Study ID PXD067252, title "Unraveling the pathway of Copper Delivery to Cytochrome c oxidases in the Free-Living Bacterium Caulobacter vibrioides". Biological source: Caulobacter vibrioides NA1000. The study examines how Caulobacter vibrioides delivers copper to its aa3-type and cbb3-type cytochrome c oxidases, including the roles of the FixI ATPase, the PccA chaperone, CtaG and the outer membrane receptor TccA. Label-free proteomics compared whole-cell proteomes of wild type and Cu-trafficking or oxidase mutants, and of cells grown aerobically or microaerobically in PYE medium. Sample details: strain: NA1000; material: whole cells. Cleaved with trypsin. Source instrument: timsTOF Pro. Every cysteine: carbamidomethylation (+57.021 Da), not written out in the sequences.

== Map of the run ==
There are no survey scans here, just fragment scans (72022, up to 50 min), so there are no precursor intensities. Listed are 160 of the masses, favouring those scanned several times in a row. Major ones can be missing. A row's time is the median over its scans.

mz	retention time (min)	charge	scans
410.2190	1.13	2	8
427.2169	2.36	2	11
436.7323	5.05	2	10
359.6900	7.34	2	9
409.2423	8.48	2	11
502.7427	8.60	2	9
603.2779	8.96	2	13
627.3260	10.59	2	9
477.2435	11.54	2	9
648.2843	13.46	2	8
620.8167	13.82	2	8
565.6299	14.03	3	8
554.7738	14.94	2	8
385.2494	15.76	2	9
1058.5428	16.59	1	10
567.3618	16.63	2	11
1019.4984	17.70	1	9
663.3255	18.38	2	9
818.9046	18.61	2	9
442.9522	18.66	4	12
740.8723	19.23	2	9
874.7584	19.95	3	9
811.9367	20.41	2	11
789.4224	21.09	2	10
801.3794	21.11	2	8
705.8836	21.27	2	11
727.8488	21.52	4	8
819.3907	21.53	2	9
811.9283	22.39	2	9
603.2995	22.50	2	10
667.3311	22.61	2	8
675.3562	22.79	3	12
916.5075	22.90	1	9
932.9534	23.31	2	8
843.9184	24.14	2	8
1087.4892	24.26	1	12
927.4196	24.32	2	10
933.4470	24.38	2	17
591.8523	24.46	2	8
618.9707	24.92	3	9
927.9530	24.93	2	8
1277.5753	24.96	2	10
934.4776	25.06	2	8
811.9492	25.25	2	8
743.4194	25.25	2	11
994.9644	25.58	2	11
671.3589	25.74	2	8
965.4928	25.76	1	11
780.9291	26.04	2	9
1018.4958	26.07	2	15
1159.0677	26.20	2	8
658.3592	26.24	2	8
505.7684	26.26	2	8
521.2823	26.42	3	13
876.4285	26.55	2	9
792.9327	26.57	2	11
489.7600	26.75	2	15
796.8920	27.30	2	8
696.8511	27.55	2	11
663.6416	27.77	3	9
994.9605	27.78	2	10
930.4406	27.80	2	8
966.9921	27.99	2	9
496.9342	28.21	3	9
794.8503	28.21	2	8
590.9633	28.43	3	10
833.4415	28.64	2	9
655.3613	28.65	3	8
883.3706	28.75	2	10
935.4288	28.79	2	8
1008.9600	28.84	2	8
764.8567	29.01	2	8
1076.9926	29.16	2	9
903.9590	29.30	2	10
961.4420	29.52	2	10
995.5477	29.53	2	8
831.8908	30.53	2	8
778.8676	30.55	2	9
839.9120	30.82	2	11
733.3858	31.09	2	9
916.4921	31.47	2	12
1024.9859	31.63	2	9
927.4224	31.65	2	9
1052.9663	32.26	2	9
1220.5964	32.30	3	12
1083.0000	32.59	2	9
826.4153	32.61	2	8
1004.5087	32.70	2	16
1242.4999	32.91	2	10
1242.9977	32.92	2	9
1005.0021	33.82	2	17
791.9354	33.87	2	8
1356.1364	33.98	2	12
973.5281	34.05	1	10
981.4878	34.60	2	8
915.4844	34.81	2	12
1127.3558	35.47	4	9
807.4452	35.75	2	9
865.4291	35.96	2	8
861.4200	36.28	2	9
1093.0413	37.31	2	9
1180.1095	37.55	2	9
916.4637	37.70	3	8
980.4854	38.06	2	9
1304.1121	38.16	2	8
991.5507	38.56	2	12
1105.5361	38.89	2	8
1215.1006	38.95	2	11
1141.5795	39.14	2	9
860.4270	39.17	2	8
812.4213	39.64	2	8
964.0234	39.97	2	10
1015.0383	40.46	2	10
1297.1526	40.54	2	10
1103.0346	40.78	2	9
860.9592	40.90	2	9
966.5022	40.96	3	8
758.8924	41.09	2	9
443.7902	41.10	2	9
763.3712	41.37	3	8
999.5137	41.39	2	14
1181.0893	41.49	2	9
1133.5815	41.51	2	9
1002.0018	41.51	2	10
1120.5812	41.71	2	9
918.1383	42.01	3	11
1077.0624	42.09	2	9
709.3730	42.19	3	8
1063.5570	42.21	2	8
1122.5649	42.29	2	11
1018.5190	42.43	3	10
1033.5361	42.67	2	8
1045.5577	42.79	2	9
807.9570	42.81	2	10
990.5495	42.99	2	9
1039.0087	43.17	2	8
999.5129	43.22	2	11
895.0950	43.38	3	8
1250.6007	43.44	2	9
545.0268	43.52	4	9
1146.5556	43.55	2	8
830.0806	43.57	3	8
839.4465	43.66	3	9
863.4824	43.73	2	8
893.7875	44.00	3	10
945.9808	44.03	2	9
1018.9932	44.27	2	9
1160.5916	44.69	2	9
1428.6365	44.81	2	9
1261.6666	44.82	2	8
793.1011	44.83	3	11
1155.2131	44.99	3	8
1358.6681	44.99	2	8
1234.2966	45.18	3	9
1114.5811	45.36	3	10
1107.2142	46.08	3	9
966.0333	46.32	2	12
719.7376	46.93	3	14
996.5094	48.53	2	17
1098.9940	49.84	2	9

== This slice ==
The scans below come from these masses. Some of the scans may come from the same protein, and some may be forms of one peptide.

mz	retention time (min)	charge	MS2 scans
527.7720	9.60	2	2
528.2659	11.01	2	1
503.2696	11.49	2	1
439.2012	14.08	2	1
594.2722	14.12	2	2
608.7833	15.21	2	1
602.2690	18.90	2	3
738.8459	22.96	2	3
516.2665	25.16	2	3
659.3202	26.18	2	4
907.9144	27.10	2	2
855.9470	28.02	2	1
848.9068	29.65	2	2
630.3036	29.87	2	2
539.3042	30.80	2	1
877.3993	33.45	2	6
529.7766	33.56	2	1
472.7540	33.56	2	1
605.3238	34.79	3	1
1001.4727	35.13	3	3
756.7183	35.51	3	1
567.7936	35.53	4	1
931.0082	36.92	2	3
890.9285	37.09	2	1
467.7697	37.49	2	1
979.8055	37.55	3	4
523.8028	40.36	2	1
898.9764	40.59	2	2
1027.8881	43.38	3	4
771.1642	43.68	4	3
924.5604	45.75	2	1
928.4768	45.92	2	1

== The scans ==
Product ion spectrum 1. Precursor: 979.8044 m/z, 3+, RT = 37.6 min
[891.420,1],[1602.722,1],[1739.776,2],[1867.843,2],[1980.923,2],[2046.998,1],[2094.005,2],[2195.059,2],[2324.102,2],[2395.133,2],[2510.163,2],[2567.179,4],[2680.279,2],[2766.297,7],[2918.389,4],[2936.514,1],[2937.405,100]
Top hit: AVSLGDAETLIQHPASMTHSPYTPEER (confidence 90%)
Fragment ions:
891.42: y7
1602.72: y14
1739.78: y15
1867.84: y16
1980.92: y17
2047.00: b20
2094.01: y18
2195.06: y19
2324.10: y20
2395.13: y21
2510.16: y22
2567.18: y23
2680.28: y24
2937.41: precursor

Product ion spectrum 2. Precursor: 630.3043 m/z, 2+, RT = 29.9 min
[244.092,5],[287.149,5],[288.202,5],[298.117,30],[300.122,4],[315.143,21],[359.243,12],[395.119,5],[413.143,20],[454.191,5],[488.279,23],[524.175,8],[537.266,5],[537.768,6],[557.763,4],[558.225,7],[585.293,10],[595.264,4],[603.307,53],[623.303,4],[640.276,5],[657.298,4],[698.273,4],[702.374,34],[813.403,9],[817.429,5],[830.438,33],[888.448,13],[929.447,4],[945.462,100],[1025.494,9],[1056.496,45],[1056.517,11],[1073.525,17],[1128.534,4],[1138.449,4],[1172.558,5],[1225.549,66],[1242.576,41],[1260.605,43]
Top hit: WQDQVDEALR (confidence 99%)
Fragment ions:
244.09: QD internal
287.15: a2
288.20: y2
298.12: b2-NH3
315.14: b2
359.24: y3
413.14: b3-NH3
488.28: y4
537.27: y9++
537.77: y9++ M+1
558.23: b4
585.29: y5-H2O
603.31: y5
640.28: b5-NH3
657.30: b5
702.37: y6
813.40: y7-NH3
830.44: y7
945.46: y8
1056.50: y9-NH3
1073.53: y9

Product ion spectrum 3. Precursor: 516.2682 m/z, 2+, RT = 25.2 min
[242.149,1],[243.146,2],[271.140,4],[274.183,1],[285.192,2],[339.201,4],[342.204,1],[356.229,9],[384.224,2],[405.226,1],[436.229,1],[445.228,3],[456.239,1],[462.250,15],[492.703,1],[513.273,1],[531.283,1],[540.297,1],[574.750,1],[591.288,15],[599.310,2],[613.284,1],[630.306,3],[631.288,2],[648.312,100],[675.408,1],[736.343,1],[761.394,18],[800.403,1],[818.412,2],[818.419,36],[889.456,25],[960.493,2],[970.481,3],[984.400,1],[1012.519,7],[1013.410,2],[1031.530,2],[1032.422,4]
Top hit: AAAGIGEGMVR (confidence 99%)
Fragment ions:
242.15: AGI internal
243.15: a4
271.14: b4
274.18: y2
356.23: a5
384.22: b5
405.23: y3
436.23: y9-H2O++
445.23: y9++
462.25: y4
591.29: y5
630.31: y6-H2O
631.29: y6-NH3
648.31: y6
761.39: y7
800.40: y8-H2O
818.42: y8
889.46: y9
960.49: y10
1031.53: precursor

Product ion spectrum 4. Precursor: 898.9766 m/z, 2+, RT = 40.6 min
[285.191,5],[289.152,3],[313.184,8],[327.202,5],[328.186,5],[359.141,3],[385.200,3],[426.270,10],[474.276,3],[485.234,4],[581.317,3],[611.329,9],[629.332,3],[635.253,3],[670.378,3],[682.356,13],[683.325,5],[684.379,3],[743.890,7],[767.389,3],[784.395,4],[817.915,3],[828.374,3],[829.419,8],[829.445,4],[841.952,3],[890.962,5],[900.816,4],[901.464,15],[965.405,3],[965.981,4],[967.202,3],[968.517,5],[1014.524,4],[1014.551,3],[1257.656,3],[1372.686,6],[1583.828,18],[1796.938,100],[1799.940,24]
Top hit: GGVVIDGWIAFAHQQAK (confidence 99%)
Fragment ions:
285.19: a4
313.18: b4
328.19: VID internal
426.27: b5
474.28: y4
611.33: y5
682.36: y6
784.40: b8
829.42: y7
841.95: y15++
968.52: b10
1583.83: y14
1796.94: precursor

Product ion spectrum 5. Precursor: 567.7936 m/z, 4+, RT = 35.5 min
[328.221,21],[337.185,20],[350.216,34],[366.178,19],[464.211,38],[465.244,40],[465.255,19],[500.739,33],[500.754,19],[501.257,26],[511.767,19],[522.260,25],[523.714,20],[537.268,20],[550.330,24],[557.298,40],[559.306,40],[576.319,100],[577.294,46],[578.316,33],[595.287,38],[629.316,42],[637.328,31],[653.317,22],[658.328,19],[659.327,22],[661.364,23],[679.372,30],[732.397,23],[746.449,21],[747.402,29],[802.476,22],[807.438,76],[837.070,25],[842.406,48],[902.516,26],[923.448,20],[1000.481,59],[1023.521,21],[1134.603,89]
Top hit: IVHDITAGFGGSISAEHGLGAMK (confidence 90%)
Fragment ions:
350.22: b3
366.18: HDI internal
465.24: b4
500.75: y10++
557.30: y11++
576.32: y6
629.32: y13++
661.36: b6-H2O
679.37: b6
732.40: b7-H2O
807.44: b8
842.41: y8
1000.48: y10

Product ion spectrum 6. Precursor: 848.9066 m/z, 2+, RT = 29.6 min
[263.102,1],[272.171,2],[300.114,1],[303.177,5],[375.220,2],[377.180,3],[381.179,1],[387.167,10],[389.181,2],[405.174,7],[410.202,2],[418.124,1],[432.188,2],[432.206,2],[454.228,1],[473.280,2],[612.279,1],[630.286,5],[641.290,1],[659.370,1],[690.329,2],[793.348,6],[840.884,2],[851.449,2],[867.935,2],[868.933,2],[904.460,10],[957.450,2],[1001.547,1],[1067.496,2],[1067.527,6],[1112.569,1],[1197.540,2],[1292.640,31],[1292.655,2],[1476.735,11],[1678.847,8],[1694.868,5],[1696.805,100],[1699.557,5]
Top hit: YGPSPGAYGPNYVAAGR (confidence 90%)
Fragment ions:
303.18: y3
377.18: a4
387.17: b4-H2O
389.18: PGAY internal
405.17: b4
410.20: PSPGA internal
432.19: YGPN internal
473.28: y5
612.28: b7-H2O
630.29: b7
690.33: y14++
793.35: b8
904.46: y9
1067.53: y10
1292.64: y13
1476.74: y15
1696.81: precursor

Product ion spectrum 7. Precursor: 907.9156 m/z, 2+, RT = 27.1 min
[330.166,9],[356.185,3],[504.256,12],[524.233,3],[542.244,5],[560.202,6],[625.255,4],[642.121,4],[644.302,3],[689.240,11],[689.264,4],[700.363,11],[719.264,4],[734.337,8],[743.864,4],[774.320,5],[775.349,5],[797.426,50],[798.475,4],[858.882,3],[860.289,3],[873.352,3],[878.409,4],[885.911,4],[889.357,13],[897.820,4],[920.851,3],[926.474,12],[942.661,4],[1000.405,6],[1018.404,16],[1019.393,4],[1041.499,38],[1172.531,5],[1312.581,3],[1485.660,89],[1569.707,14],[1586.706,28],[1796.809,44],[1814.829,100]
Top hit: VETPDTMDEPPVGQSGR (confidence 99%)
Fragment ions:
330.17: b3
504.26: y5
524.23: b5-H2O
542.24: b5
560.20: PDTMD internal
689.24: PDTMDE internal
700.36: y7
734.34: y14-H2O++
774.32: b7
797.43: y8
889.36: b8
926.47: y9
1000.41: b9-H2O
1018.40: b9
1041.50: y10
1172.53: y11
1485.66: y14
1586.71: y15
1814.83: precursor

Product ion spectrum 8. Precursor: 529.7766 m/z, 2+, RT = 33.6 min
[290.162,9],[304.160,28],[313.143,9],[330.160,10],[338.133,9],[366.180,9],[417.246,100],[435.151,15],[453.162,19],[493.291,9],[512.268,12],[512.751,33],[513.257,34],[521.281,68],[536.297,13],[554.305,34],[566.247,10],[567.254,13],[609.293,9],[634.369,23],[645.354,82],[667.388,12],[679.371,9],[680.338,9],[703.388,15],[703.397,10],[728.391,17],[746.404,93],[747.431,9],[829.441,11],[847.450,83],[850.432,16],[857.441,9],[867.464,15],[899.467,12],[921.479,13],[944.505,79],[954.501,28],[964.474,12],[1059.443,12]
Top hit: NPTTDLLER (confidence 99%)
Fragment ions:
304.16: y2
417.25: y3
645.35: y5
728.39: y6-H2O
746.40: y6
829.44: y7-H2O
847.45: y7
944.51: y8

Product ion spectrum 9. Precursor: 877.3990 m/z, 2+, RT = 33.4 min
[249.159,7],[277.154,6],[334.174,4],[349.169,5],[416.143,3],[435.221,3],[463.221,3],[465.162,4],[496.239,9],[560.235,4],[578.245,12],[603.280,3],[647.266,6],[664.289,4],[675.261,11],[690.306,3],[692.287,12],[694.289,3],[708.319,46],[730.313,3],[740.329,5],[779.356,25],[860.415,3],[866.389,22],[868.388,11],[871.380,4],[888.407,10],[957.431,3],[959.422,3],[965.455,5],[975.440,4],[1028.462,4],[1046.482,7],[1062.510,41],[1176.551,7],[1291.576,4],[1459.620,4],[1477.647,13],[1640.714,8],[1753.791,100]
Top hit: LYGEDNPVSAPDFSDK (confidence 99%)
Fragment ions:
249.16: a2
277.15: b2
334.17: b3
349.17: y3
416.14: GEDN internal
435.22: a4
463.22: b4
465.16: YGED internal
496.24: y4
560.24: b5-H2O
578.25: b5
664.29: a6
675.26: b6-NH3
690.31: y6-H2O
692.29: b6
708.32: y6
730.31: y14-H2O++
779.36: y7
860.42: a8
866.39: y8
868.39: precursor-H2O++
871.38: b8-NH3
888.41: b8
957.43: b9-H2O
965.46: y9
975.44: b9
1028.46: b10-H2O
1046.48: b10
1062.51: y10
1176.55: y11
1291.58: y12
1459.62: y14-H2O
1477.65: y14
1640.71: y15
1753.79: precursor

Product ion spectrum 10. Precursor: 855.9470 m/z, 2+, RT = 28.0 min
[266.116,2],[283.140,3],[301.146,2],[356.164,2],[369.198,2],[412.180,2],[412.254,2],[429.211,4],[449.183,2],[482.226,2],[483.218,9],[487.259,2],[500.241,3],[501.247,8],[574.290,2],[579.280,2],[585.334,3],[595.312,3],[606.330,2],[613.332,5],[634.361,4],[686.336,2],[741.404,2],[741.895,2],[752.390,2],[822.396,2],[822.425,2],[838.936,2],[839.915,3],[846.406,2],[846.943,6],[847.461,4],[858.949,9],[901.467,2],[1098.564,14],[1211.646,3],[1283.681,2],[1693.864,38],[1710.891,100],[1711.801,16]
Top hit: QTAQALPTHEQFIAR (confidence 90%)
Fragment ions:
283.14: b3-H2O
301.15: b3
412.18: b4-NH3
429.21: b4
482.23: b5-H2O
483.22: b5-NH3
500.24: b5
585.33: a6
595.31: b6-H2O
606.33: y10++
613.33: b6
634.36: y5
741.40: y13++
846.94: precursor-H2O++
1098.56: y9
1211.65: y10
1710.89: precursor

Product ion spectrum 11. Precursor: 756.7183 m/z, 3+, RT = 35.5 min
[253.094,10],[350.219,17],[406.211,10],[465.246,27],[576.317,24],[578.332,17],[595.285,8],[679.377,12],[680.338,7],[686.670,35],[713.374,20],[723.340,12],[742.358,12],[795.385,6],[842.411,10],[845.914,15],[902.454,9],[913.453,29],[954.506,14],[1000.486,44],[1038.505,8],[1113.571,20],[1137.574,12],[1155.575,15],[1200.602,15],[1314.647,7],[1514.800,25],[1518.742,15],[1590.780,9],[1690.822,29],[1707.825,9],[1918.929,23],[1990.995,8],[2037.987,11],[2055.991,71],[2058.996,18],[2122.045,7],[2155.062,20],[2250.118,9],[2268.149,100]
Same neutral mass as scan 5, at another charge and at about the same time. Shared peaks include scan 5's b3, b4, b6, y6, y8 and y10.
Top hit: IVHDITAGFGGSISAEHGLGAMK (confidence 99%)
Fragment ions:
253.09: HD internal
350.22: b3
406.21: y4
465.25: b4
576.32: y6
578.33: b5
679.38: b6
713.37: y7
795.39: y17++
842.41: y8
845.91: y18++
902.45: y19++
913.45: y9
954.51: b9
1000.49: y10
1113.57: y11
1137.57: b12-H2O
1155.58: b12
1200.60: y12
1314.65: y14
1518.74: y16
1690.82: y18
1918.93: y20
1991.00: b21
2037.99: y21-H2O
2055.99: y21
2122.05: b22
2155.06: y22
2268.15: precursor

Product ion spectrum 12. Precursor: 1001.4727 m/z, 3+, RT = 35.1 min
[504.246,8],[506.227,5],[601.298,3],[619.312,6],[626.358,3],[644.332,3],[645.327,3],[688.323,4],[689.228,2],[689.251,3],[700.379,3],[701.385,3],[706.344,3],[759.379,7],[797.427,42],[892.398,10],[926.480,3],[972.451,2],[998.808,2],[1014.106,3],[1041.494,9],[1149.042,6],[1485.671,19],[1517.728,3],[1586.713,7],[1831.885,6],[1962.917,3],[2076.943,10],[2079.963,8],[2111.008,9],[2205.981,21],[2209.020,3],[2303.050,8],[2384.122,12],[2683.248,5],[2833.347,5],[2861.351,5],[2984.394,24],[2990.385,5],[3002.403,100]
Against scan 7, the neutral mass is about 1187.58 Da heavier. Recurring here: scan 7's y5, y7, y8, y9, y10, y14 and y15. Shifted by that mass: that scan's b3 to 1517.73 (b15 here), b8 to 2076.94 (b20 here), b9 to 2205.98 (b21 here).
Top hit: ATFGELSGEPAKVETPDTMDEPPVGQSGR (confidence 90%)
Fragment ions:
504.25: y5
506.23: b5
601.30: b6-H2O
619.31: b6
644.33: b13++
688.32: b7-H2O
700.38: y7
706.34: b7
759.38: b15++
797.43: y8
892.40: b9
926.48: y9
972.45: b19-H2O++
1041.49: y10
1149.04: y22++
1485.67: y14
1517.73: b15
1586.71: y15
2076.94: b20
2111.01: y20
2205.98: b21
2303.05: b22
2384.12: y23
2683.25: y26
3002.40: precursor

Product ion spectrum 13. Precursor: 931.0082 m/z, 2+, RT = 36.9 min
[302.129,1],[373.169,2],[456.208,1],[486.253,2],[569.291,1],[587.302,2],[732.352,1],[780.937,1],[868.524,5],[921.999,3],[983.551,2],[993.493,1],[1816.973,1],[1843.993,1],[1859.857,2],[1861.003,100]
Top hit: TAEALTYKDPIEVAALR (confidence 90%)
Fragment ions:
302.13: b3
373.17: b4
486.25: b5
569.29: b6-H2O
587.30: b6
732.35: b7-H2O
868.52: y8
922.00: precursor-H2O++
983.55: y9
993.49: b9
1861.00: precursor

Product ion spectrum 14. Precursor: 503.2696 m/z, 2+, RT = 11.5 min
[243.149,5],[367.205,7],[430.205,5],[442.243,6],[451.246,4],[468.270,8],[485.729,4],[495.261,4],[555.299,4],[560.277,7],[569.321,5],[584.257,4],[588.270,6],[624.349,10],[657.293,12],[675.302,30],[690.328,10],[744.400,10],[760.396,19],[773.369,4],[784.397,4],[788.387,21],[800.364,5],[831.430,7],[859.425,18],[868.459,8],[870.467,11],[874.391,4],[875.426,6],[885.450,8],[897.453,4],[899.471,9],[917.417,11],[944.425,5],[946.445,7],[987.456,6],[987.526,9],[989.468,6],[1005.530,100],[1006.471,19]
Top hit: RASDSASLAK (confidence 99%)
Fragment ions:
430.21: b4
560.28: a6
588.27: b6
657.29: b7-H2O
675.30: b7
760.40: a8
788.39: b8
831.43: y9-H2O
859.43: b9
1005.53: precursor

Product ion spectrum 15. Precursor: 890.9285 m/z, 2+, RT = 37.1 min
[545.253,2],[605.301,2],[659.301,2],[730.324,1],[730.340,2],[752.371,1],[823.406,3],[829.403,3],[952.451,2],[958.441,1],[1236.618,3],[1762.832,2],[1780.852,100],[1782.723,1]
Top hit: AKDETGGAVEAFELMGR (confidence 90%)
Fragment ions:
545.25: b5
605.30: y5
659.30: b7
730.34: b8
752.37: y6
823.41: y7
829.40: b9
952.45: y8
958.44: b10
1236.62: y12
1780.85: precursor

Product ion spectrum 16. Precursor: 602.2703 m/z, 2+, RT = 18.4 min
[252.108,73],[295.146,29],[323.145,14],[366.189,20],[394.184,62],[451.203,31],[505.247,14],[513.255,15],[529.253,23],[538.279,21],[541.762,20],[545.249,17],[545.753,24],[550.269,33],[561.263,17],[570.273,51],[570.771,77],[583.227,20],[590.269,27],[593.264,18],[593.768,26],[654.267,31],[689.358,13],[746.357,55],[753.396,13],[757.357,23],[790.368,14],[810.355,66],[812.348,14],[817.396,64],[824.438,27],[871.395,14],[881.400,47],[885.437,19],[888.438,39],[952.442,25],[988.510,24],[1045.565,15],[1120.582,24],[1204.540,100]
Top hit: GGHAAGVAM[+15.9949]M[+15.9949]NR (confidence 99%)
Fragment ions:
252.11: b3
323.15: b4
366.19: a5
394.18: b5
451.20: b6
545.25: y10++
550.27: b7
570.27: precursor-CH4SO++
583.23: y4
590.27: y5-CH4SO
593.26: precursor-H2O++
593.77: precursor-H2O++ M+1
654.27: y5
746.36: y7-CH4SO
810.36: y7
817.40: y8-CH4SO
881.40: y8
888.44: y9-CH4SO
952.44: y9

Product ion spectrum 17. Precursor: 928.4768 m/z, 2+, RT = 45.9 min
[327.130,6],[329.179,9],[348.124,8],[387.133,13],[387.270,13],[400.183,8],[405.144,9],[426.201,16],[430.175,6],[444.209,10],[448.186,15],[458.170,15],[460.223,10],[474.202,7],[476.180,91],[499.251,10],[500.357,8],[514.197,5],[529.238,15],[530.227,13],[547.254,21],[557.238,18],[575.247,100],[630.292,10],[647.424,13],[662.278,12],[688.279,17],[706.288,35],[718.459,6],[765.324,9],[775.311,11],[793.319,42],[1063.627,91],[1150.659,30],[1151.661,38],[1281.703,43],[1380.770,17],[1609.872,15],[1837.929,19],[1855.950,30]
Top hit: DMTGAVMSPFTAFLVLR (confidence 99%)
Fragment ions:
329.18: TGAV internal
348.12: b3
387.13: b4-H2O
387.27: y3
405.14: b4
448.19: a5
458.17: b5-H2O
476.18: b5
500.36: y4
547.25: a6
557.24: b6-H2O
575.25: b6
647.42: y5
688.28: b7-H2O
706.29: b7
718.46: y6
765.32: a8
775.31: b8-H2O
793.32: b8
1063.63: y9
1150.66: y10
1151.66: y10 M+1
1281.70: y11
1380.77: y12
1609.87: y15
1855.95: precursor

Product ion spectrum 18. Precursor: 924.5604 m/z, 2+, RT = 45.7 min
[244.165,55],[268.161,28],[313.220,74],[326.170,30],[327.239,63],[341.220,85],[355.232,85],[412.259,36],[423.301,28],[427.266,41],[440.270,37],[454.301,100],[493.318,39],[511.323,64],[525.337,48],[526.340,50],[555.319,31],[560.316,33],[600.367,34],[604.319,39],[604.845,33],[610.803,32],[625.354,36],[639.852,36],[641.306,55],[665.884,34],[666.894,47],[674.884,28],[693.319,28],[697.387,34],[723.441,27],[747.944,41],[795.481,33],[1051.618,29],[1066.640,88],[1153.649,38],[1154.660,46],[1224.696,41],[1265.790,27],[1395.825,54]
Top hit: AVAIVGLASPANAIQLLAR (confidence 90%)
Fragment ions:
327.24: a4
341.22: AIVG internal
355.23: b4
454.30: b5
493.32: b6-H2O
511.32: b6
795.48: y16-NH3++
1066.64: y10
1153.65: y11
1154.66: y11 M+1
1224.70: y12

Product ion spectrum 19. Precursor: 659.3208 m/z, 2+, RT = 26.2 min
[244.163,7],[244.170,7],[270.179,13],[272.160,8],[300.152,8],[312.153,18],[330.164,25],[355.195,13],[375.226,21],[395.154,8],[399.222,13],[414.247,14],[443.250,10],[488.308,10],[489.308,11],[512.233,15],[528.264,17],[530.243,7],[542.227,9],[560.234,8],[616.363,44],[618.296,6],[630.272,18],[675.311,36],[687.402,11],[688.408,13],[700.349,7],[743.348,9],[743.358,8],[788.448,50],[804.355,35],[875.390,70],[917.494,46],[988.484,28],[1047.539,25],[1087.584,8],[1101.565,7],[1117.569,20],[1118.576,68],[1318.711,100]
Top hit: LSEIAEGMDQPK (confidence 99%)
Fragment ions:
244.16: y2
312.15: b3-H2O
330.16: b3
355.20: y3-NH3
443.25: b4
618.30: y5
675.31: y6
700.35: b7
804.36: y7
875.39: y8
988.48: y9
Looks chimeric with: VVAEETAGAIVEK (2+, m/z 658.36): b3 270.18, y3 375.23, b4 399.22, y4 488.31, b5 528.26, y6 616.36, y7 687.40, y8 788.45, y9 917.49, y11 1117.57

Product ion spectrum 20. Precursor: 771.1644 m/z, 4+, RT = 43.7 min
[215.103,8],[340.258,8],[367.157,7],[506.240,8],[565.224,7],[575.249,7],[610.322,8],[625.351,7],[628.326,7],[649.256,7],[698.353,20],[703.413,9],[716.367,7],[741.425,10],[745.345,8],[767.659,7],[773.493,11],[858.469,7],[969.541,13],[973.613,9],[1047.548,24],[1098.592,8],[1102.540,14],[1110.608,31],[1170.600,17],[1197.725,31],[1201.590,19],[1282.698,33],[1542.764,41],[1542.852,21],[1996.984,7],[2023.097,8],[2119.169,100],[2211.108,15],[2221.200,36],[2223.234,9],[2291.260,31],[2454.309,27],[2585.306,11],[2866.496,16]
Top hit: VVVDNTYATPCLTRPLALGADIVVHSATK (confidence 60%); none of these (confidence 40%)
Fragment ions:
610.32: b6-H2O
628.33: b6
741.43: y7
969.54: y9
1110.61: y21++
2119.17: y20
2211.11: b21-NH3
2291.26: y22
2454.31: y23
2866.50: y27-NH3

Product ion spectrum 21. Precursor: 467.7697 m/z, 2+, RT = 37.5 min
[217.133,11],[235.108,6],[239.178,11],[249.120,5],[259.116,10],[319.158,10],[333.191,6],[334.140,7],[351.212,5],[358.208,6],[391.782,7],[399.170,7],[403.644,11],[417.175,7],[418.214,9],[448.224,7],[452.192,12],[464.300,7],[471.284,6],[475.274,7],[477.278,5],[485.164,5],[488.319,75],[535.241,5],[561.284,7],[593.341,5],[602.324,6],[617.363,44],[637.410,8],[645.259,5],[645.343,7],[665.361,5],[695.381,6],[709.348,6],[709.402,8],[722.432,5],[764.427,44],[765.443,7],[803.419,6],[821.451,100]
Top hit: LGFELTVR (confidence 99%)
Fragment ions:
334.14: GFE internal
358.21: y3-NH3
471.28: y4-NH3
488.32: y4
617.36: y5
764.43: y6
821.45: y7

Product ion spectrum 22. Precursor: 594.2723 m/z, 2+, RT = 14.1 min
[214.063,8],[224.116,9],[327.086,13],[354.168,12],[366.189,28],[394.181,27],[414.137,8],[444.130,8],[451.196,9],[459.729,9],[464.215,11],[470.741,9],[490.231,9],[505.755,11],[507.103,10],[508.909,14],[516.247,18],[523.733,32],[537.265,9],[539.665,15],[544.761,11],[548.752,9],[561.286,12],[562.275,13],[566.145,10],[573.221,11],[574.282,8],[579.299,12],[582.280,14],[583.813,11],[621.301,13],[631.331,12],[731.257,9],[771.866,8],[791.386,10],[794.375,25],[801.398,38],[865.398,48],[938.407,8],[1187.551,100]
Top hit: GGHAAGVAM[+15.9949]MNR (confidence 45%); GGHAAGVAMM[+15.9949]NR (confidence 45%)
Fragment ions (first sequence):
224.12: a3
366.19: a5
394.18: b5
451.20: b6
562.28: precursor-CH4SO++
621.30: b8
794.38: y7
801.40: y8-CH4SO
865.40: y8

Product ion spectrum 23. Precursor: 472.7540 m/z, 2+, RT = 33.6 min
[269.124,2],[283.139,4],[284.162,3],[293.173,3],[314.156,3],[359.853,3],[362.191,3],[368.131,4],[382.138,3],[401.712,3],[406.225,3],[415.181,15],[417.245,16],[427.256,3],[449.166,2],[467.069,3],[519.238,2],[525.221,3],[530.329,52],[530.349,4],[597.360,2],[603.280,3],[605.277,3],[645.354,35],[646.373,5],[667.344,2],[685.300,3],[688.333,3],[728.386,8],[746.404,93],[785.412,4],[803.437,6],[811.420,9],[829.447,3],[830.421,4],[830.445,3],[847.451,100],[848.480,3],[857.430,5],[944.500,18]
Relative to scan 8, this peptide measures about 114.05 Da lighter. The peaks in common include scan 8's y3, y5, y6 and y7.
Top hit: PTTDLLER (confidence 99%)
Fragment ions:
415.18: b4
417.25: y3
530.33: y4
645.35: y5
728.39: y6-H2O
746.40: y6
829.45: y7-H2O
830.42: y7-NH3
847.45: y7
944.50: precursor

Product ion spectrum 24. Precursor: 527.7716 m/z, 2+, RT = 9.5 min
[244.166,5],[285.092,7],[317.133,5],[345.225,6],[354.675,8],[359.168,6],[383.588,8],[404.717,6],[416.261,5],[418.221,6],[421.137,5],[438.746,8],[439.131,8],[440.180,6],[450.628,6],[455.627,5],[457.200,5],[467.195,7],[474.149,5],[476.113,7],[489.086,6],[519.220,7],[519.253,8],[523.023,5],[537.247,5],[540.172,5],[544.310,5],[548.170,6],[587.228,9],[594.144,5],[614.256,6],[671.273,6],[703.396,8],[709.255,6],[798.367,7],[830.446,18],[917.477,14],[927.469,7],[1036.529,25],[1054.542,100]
Top hit: HSQSAQAVAR (confidence 99%)
Fragment ions:
345.23: y3
416.26: y4
440.18: b4
519.25: precursor-NH3++
544.31: y5
830.45: y8
917.48: y9
1054.54: precursor

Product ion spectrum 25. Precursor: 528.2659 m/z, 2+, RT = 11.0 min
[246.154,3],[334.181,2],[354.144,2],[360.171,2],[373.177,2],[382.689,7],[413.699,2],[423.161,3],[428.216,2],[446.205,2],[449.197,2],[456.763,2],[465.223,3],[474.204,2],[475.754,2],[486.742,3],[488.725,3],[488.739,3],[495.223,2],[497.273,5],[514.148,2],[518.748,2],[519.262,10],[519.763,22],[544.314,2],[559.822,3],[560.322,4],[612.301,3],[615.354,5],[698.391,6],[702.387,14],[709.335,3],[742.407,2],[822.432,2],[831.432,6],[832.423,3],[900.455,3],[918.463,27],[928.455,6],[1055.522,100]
Compared with scan 24, the neutral mass is about 0.99 Da heavier. Shared peaks include that scan's y5. Shifted by that mass: scan 24's y8 to 831.43, y9 to 918.46.
Top hit: HSQ[+0.9840]SAQAVAR (confidence 99%)
Fragment ions:
246.15: y2
354.14: b3
423.16: b4-H2O
519.26: precursor-H2O++
544.31: y5
615.35: y6
702.39: y7
831.43: y8
900.46: y9-H2O
918.46: y9
1055.52: precursor

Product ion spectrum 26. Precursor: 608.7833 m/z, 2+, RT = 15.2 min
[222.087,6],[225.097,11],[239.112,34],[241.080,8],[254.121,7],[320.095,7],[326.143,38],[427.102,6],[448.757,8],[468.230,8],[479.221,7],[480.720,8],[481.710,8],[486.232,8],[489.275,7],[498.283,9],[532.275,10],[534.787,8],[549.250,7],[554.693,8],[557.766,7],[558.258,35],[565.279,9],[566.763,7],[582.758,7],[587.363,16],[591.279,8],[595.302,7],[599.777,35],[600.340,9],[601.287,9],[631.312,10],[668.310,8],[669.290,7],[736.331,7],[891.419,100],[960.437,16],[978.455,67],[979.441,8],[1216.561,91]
Top hit: THSPYTPEER (confidence 80%); none of these (confidence 20%)
Fragment ions:
225.10: HS internal
239.11: b2
326.14: b3
480.72: y8-H2O++
549.25: y9-H2O++
558.26: y9++
599.78: precursor-H2O++
631.31: y5
669.29: b6-H2O
891.42: y7
960.44: y8-H2O
978.46: y8
1216.56: precursor

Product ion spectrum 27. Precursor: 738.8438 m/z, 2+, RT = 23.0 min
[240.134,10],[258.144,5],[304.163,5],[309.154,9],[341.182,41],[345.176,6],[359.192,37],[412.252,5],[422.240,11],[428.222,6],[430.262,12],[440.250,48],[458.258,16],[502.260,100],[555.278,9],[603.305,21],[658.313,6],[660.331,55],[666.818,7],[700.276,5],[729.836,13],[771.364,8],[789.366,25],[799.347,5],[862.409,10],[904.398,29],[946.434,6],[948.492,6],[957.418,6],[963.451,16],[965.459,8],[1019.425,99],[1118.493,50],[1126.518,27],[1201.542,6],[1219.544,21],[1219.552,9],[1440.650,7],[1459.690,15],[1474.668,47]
Top hit: GSLTVDDEGTPTER (confidence 99%)
Fragment ions:
240.13: b3-H2O
258.14: b3
304.16: y2
341.18: b4-H2O
359.19: b4
430.26: a5
440.25: b5-H2O
458.26: b5
502.26: y4
555.28: b6-H2O
603.31: y5
658.31: y12-NH3++
660.33: y6
666.82: y12++
729.84: precursor-H2O++
771.36: y7-H2O
789.37: y7
799.35: b8-H2O
904.40: y8
957.42: b10-H2O
1019.43: y9
1118.49: y10
1201.54: y11-H2O
1219.54: y11

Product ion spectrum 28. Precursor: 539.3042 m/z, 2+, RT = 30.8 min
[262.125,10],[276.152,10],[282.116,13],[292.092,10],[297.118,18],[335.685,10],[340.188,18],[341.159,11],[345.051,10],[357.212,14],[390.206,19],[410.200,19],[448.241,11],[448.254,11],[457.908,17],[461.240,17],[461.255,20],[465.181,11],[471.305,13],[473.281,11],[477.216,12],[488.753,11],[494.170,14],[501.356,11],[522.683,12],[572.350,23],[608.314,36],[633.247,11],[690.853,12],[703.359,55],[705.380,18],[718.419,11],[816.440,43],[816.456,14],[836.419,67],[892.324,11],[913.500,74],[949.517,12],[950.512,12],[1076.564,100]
Top hit: KIDLFAASGR (confidence 99%)
Fragment ions:
340.19: b3-NH3
357.21: b3
390.21: y4
410.20: y8-NH3++
461.24: y5
608.31: y6
836.42: y8
949.52: y9
950.51: y9 M+1

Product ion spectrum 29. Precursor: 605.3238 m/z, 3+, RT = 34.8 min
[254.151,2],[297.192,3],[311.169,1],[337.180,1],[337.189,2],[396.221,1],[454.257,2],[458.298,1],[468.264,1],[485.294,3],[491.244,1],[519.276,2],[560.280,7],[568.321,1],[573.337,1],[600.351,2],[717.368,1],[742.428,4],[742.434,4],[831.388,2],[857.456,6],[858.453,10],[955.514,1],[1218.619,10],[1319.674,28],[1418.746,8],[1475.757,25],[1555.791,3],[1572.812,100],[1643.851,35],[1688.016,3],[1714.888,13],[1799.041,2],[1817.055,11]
Top hit: VAAPGVTVFDDGSIPGRR (confidence 99%)
Fragment ions:
254.15: PGV internal
396.22: b5
468.26: y4-NH3
485.29: y4
560.28: y10++
742.43: y7
857.46: y8
1218.62: y11
1319.67: y12
1418.75: y13
1475.76: y14
1555.79: y15-NH3
1572.81: y15
1643.85: y16
1714.89: y17

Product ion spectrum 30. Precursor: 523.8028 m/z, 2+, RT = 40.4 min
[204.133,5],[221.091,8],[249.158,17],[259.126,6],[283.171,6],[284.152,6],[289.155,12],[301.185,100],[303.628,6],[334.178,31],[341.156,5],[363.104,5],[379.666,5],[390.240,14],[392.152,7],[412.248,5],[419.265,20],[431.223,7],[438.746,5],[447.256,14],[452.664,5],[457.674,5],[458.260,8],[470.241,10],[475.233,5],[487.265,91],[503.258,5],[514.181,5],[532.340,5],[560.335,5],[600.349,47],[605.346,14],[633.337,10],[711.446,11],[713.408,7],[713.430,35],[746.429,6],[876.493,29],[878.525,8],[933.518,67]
Top hit: IGYLIWPGK (confidence 99%)
Fragment ions:
204.13: y2
221.09: GY internal
301.19: y3
334.18: b3
341.16: WPG internal
419.27: a4
438.75: y7++
447.26: b4
470.24: y4-NH3
487.27: y4
560.34: b5
600.35: y5
713.43: y6
746.43: b6
876.49: y7
933.52: y8

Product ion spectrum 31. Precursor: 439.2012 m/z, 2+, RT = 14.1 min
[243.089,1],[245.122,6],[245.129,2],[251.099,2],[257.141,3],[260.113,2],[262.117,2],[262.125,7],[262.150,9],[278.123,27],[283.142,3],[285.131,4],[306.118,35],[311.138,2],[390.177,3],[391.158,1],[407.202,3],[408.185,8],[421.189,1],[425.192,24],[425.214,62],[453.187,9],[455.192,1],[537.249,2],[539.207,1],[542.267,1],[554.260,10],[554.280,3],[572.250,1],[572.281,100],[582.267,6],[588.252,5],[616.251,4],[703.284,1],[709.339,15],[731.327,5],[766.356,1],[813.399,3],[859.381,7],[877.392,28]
Top hit: [-18.0106]-EGHFYSR (confidence 90%)
Fragment ions:
245.12: y2-NH3
257.14: HF-CO internal
262.15: y2
278.12: a3
283.14: FY-CO internal
285.13: HF internal
306.12: b3
311.14: FY internal
407.20: y3-H2O
408.19: y3-NH3
425.19: a4
425.21: y3
453.19: b4
572.28: y4
588.25: a5
616.25: b5
703.28: b6
709.34: y5
766.36: y6
877.39: precursor

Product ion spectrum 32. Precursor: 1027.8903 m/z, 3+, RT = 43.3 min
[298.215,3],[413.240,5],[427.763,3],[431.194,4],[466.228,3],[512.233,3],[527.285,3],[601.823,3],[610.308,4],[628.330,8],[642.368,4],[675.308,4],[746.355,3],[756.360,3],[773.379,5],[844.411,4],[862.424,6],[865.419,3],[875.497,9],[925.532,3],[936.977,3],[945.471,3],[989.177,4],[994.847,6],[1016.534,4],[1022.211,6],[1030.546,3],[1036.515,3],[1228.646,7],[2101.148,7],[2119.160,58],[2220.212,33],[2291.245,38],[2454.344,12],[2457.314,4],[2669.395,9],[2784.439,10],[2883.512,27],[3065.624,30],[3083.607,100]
Top hit: VVVDNTYATPCLTRPLALGADIVVHSATK (confidence 90%)
Fragment ions:
298.22: b3
413.24: b4
427.76: y8++
527.29: b5
610.31: b6-H2O
628.33: b6
642.37: y6
773.38: b7-H2O
844.41: b15++
862.42: b8
945.47: b9-H2O
1022.21: precursor-NH3+++
2101.15: y20-H2O
2119.16: y20
2220.21: y21
2291.25: y22
2454.34: y23
2669.40: y25
2784.44: y26
2883.51: y27

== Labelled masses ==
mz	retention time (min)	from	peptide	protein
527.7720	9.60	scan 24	HSQSAQAVAR	L-methionine gamma-lyase (A0A0H3CCV9)
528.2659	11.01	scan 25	HSQ[+0.9840]SAQAVAR	L-methionine gamma-lyase (A0A0H3CCV9)
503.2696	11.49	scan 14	RASDSASLAK	Zn-dependent protease TldD (A0A0H3CDI5)
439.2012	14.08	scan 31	[-18.0106]-EGHFYSR	L-methionine gamma-lyase (A0A0H3CCV9)
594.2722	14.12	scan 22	GGHAAGVAM[+15.9949]MNR (site uncertain)	L-methionine gamma-lyase (A0A0H3CCV9)
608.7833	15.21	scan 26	THSPYTPEER (uncertain)	L-methionine gamma-lyase (A0A0H3CCV9), if the peptide is right
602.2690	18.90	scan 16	GGHAAGVAM[+15.9949]M[+15.9949]NR	L-methionine gamma-lyase (A0A0H3CCV9)
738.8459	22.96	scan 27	GSLTVDDEGTPTER	Zn-dependent protease TldD (A0A0H3CDI5)
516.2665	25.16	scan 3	AAAGIGEGMVR	L-methionine gamma-lyase (A0A0H3CCV9)
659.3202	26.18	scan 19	LSEIAEGMDQPK	parD2
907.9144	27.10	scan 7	VETPDTMDEPPVGQSGR	Uncharacterized protein (A0A0H3ICZ4)
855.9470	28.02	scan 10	QTAQALPTHEQFIAR	Tryptophan halogenase (A0A0H3CA91)
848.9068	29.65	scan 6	YGPSPGAYGPNYVAAGR	Uncharacterized protein (A0A0H3C442)
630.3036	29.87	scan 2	WQDQVDEALR	Zn-dependent protease TldD (A0A0H3CDI5)
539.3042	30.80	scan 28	KIDLFAASGR	Tryptophan halogenase (A0A0H3CA91)
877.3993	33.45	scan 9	LYGEDNPVSAPDFSDK	Zn-dependent protease TldD (A0A0H3CDI5)
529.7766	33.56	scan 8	NPTTDLLER	L-methionine gamma-lyase (A0A0H3CCV9)
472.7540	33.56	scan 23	PTTDLLER	L-methionine gamma-lyase (A0A0H3CCV9)
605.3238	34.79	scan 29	VAAPGVTVFDDGSIPGRR	Zn-dependent protease TldD (A0A0H3CDI5)
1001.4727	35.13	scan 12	ATFGELSGEPAKVETPDTMDEPPVGQSGR	Uncharacterized protein (A0A0H3ICZ4)
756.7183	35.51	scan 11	IVHDITAGFGGSISAEHGLGAMK	FAD/FMN-containing dehydrogenase (A0A0H3CD86)
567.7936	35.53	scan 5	IVHDITAGFGGSISAEHGLGAMK	FAD/FMN-containing dehydrogenase (A0A0H3CD86)
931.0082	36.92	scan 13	TAEALTYKDPIEVAALR	FAD/FMN-containing dehydrogenase (A0A0H3CD86)
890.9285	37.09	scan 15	AKDETGGAVEAFELMGR	FAD/FMN-containing dehydrogenase (A0A0H3CD86)
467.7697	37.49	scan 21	LGFELTVR	FAD/FMN-containing dehydrogenase (A0A0H3CD86)
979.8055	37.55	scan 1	AVSLGDAETLIQHPASMTHSPYTPEER	L-methionine gamma-lyase (A0A0H3CCV9)
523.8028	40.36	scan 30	IGYLIWPGK	Uncharacterized protein (A0A0H3C442)
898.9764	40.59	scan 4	GGVVIDGWIAFAHQQAK	Uncharacterized protein (A0A0H3ICZ4)
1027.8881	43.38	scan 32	VVVDNTYATPCLTRPLALGADIVVHSATK	L-methionine gamma-lyase (A0A0H3CCV9)
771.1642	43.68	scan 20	VVVDNTYATPCLTRPLALGADIVVHSATK (uncertain)	L-methionine gamma-lyase (A0A0H3CCV9), if the peptide is right
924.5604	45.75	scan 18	AVAIVGLASPANAIQLLAR	FAD/FMN-containing dehydrogenase (A0A0H3CD86)
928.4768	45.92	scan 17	DMTGAVMSPFTAFLVLR	L-methionine gamma-lyase (A0A0H3CCV9)

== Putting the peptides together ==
- Scans 1, 3, 8, 16, 17, 22, 23, 24, 25, 31 and 32: 9 peptides of L-methionine gamma-lyase (CCNA_03271, A0A0H3CCV9). These scans cover residues 53-59, 62-70, 181-209, 239-255, 267-276, 318-329 and 336-373 of its 401 residues. Scans 20 and 26 may belong here too.
- Scans 2, 9, 14, 27 and 29: 5 peptides of Zn-dependent protease TldD (CCNA_03522, A0A0H3CDI5). These scans cover residues 92-101, 119-134, 219-228 and 285-316 of its 478 residues.
- Scans 4, 7 and 12: 3 peptides of Uncharacterized protein (CCNA_03901, A0A0H3ICZ4). These scans cover residues 59-104 of its 107 residues.
- Scans 5, 11, 13, 15, 18 and 21: 5 peptides of FAD/FMN-containing dehydrogenase (CCNA_03500, A0A0H3CD86). These scans cover residues 223-266 and 412-451 of its 469 residues.
- Scans 6 and 30: 2 peptides of Uncharacterized protein (CCNA_00243, A0A0H3C442). These scans cover residues 103-119 and 122-130 of its 132 residues.
- Scans 10 and 28: 2 peptides of Tryptophan halogenase (CCNA_02898, A0A0H3CA91). These scans cover residues 419-428 and 481-495 of its 509 residues.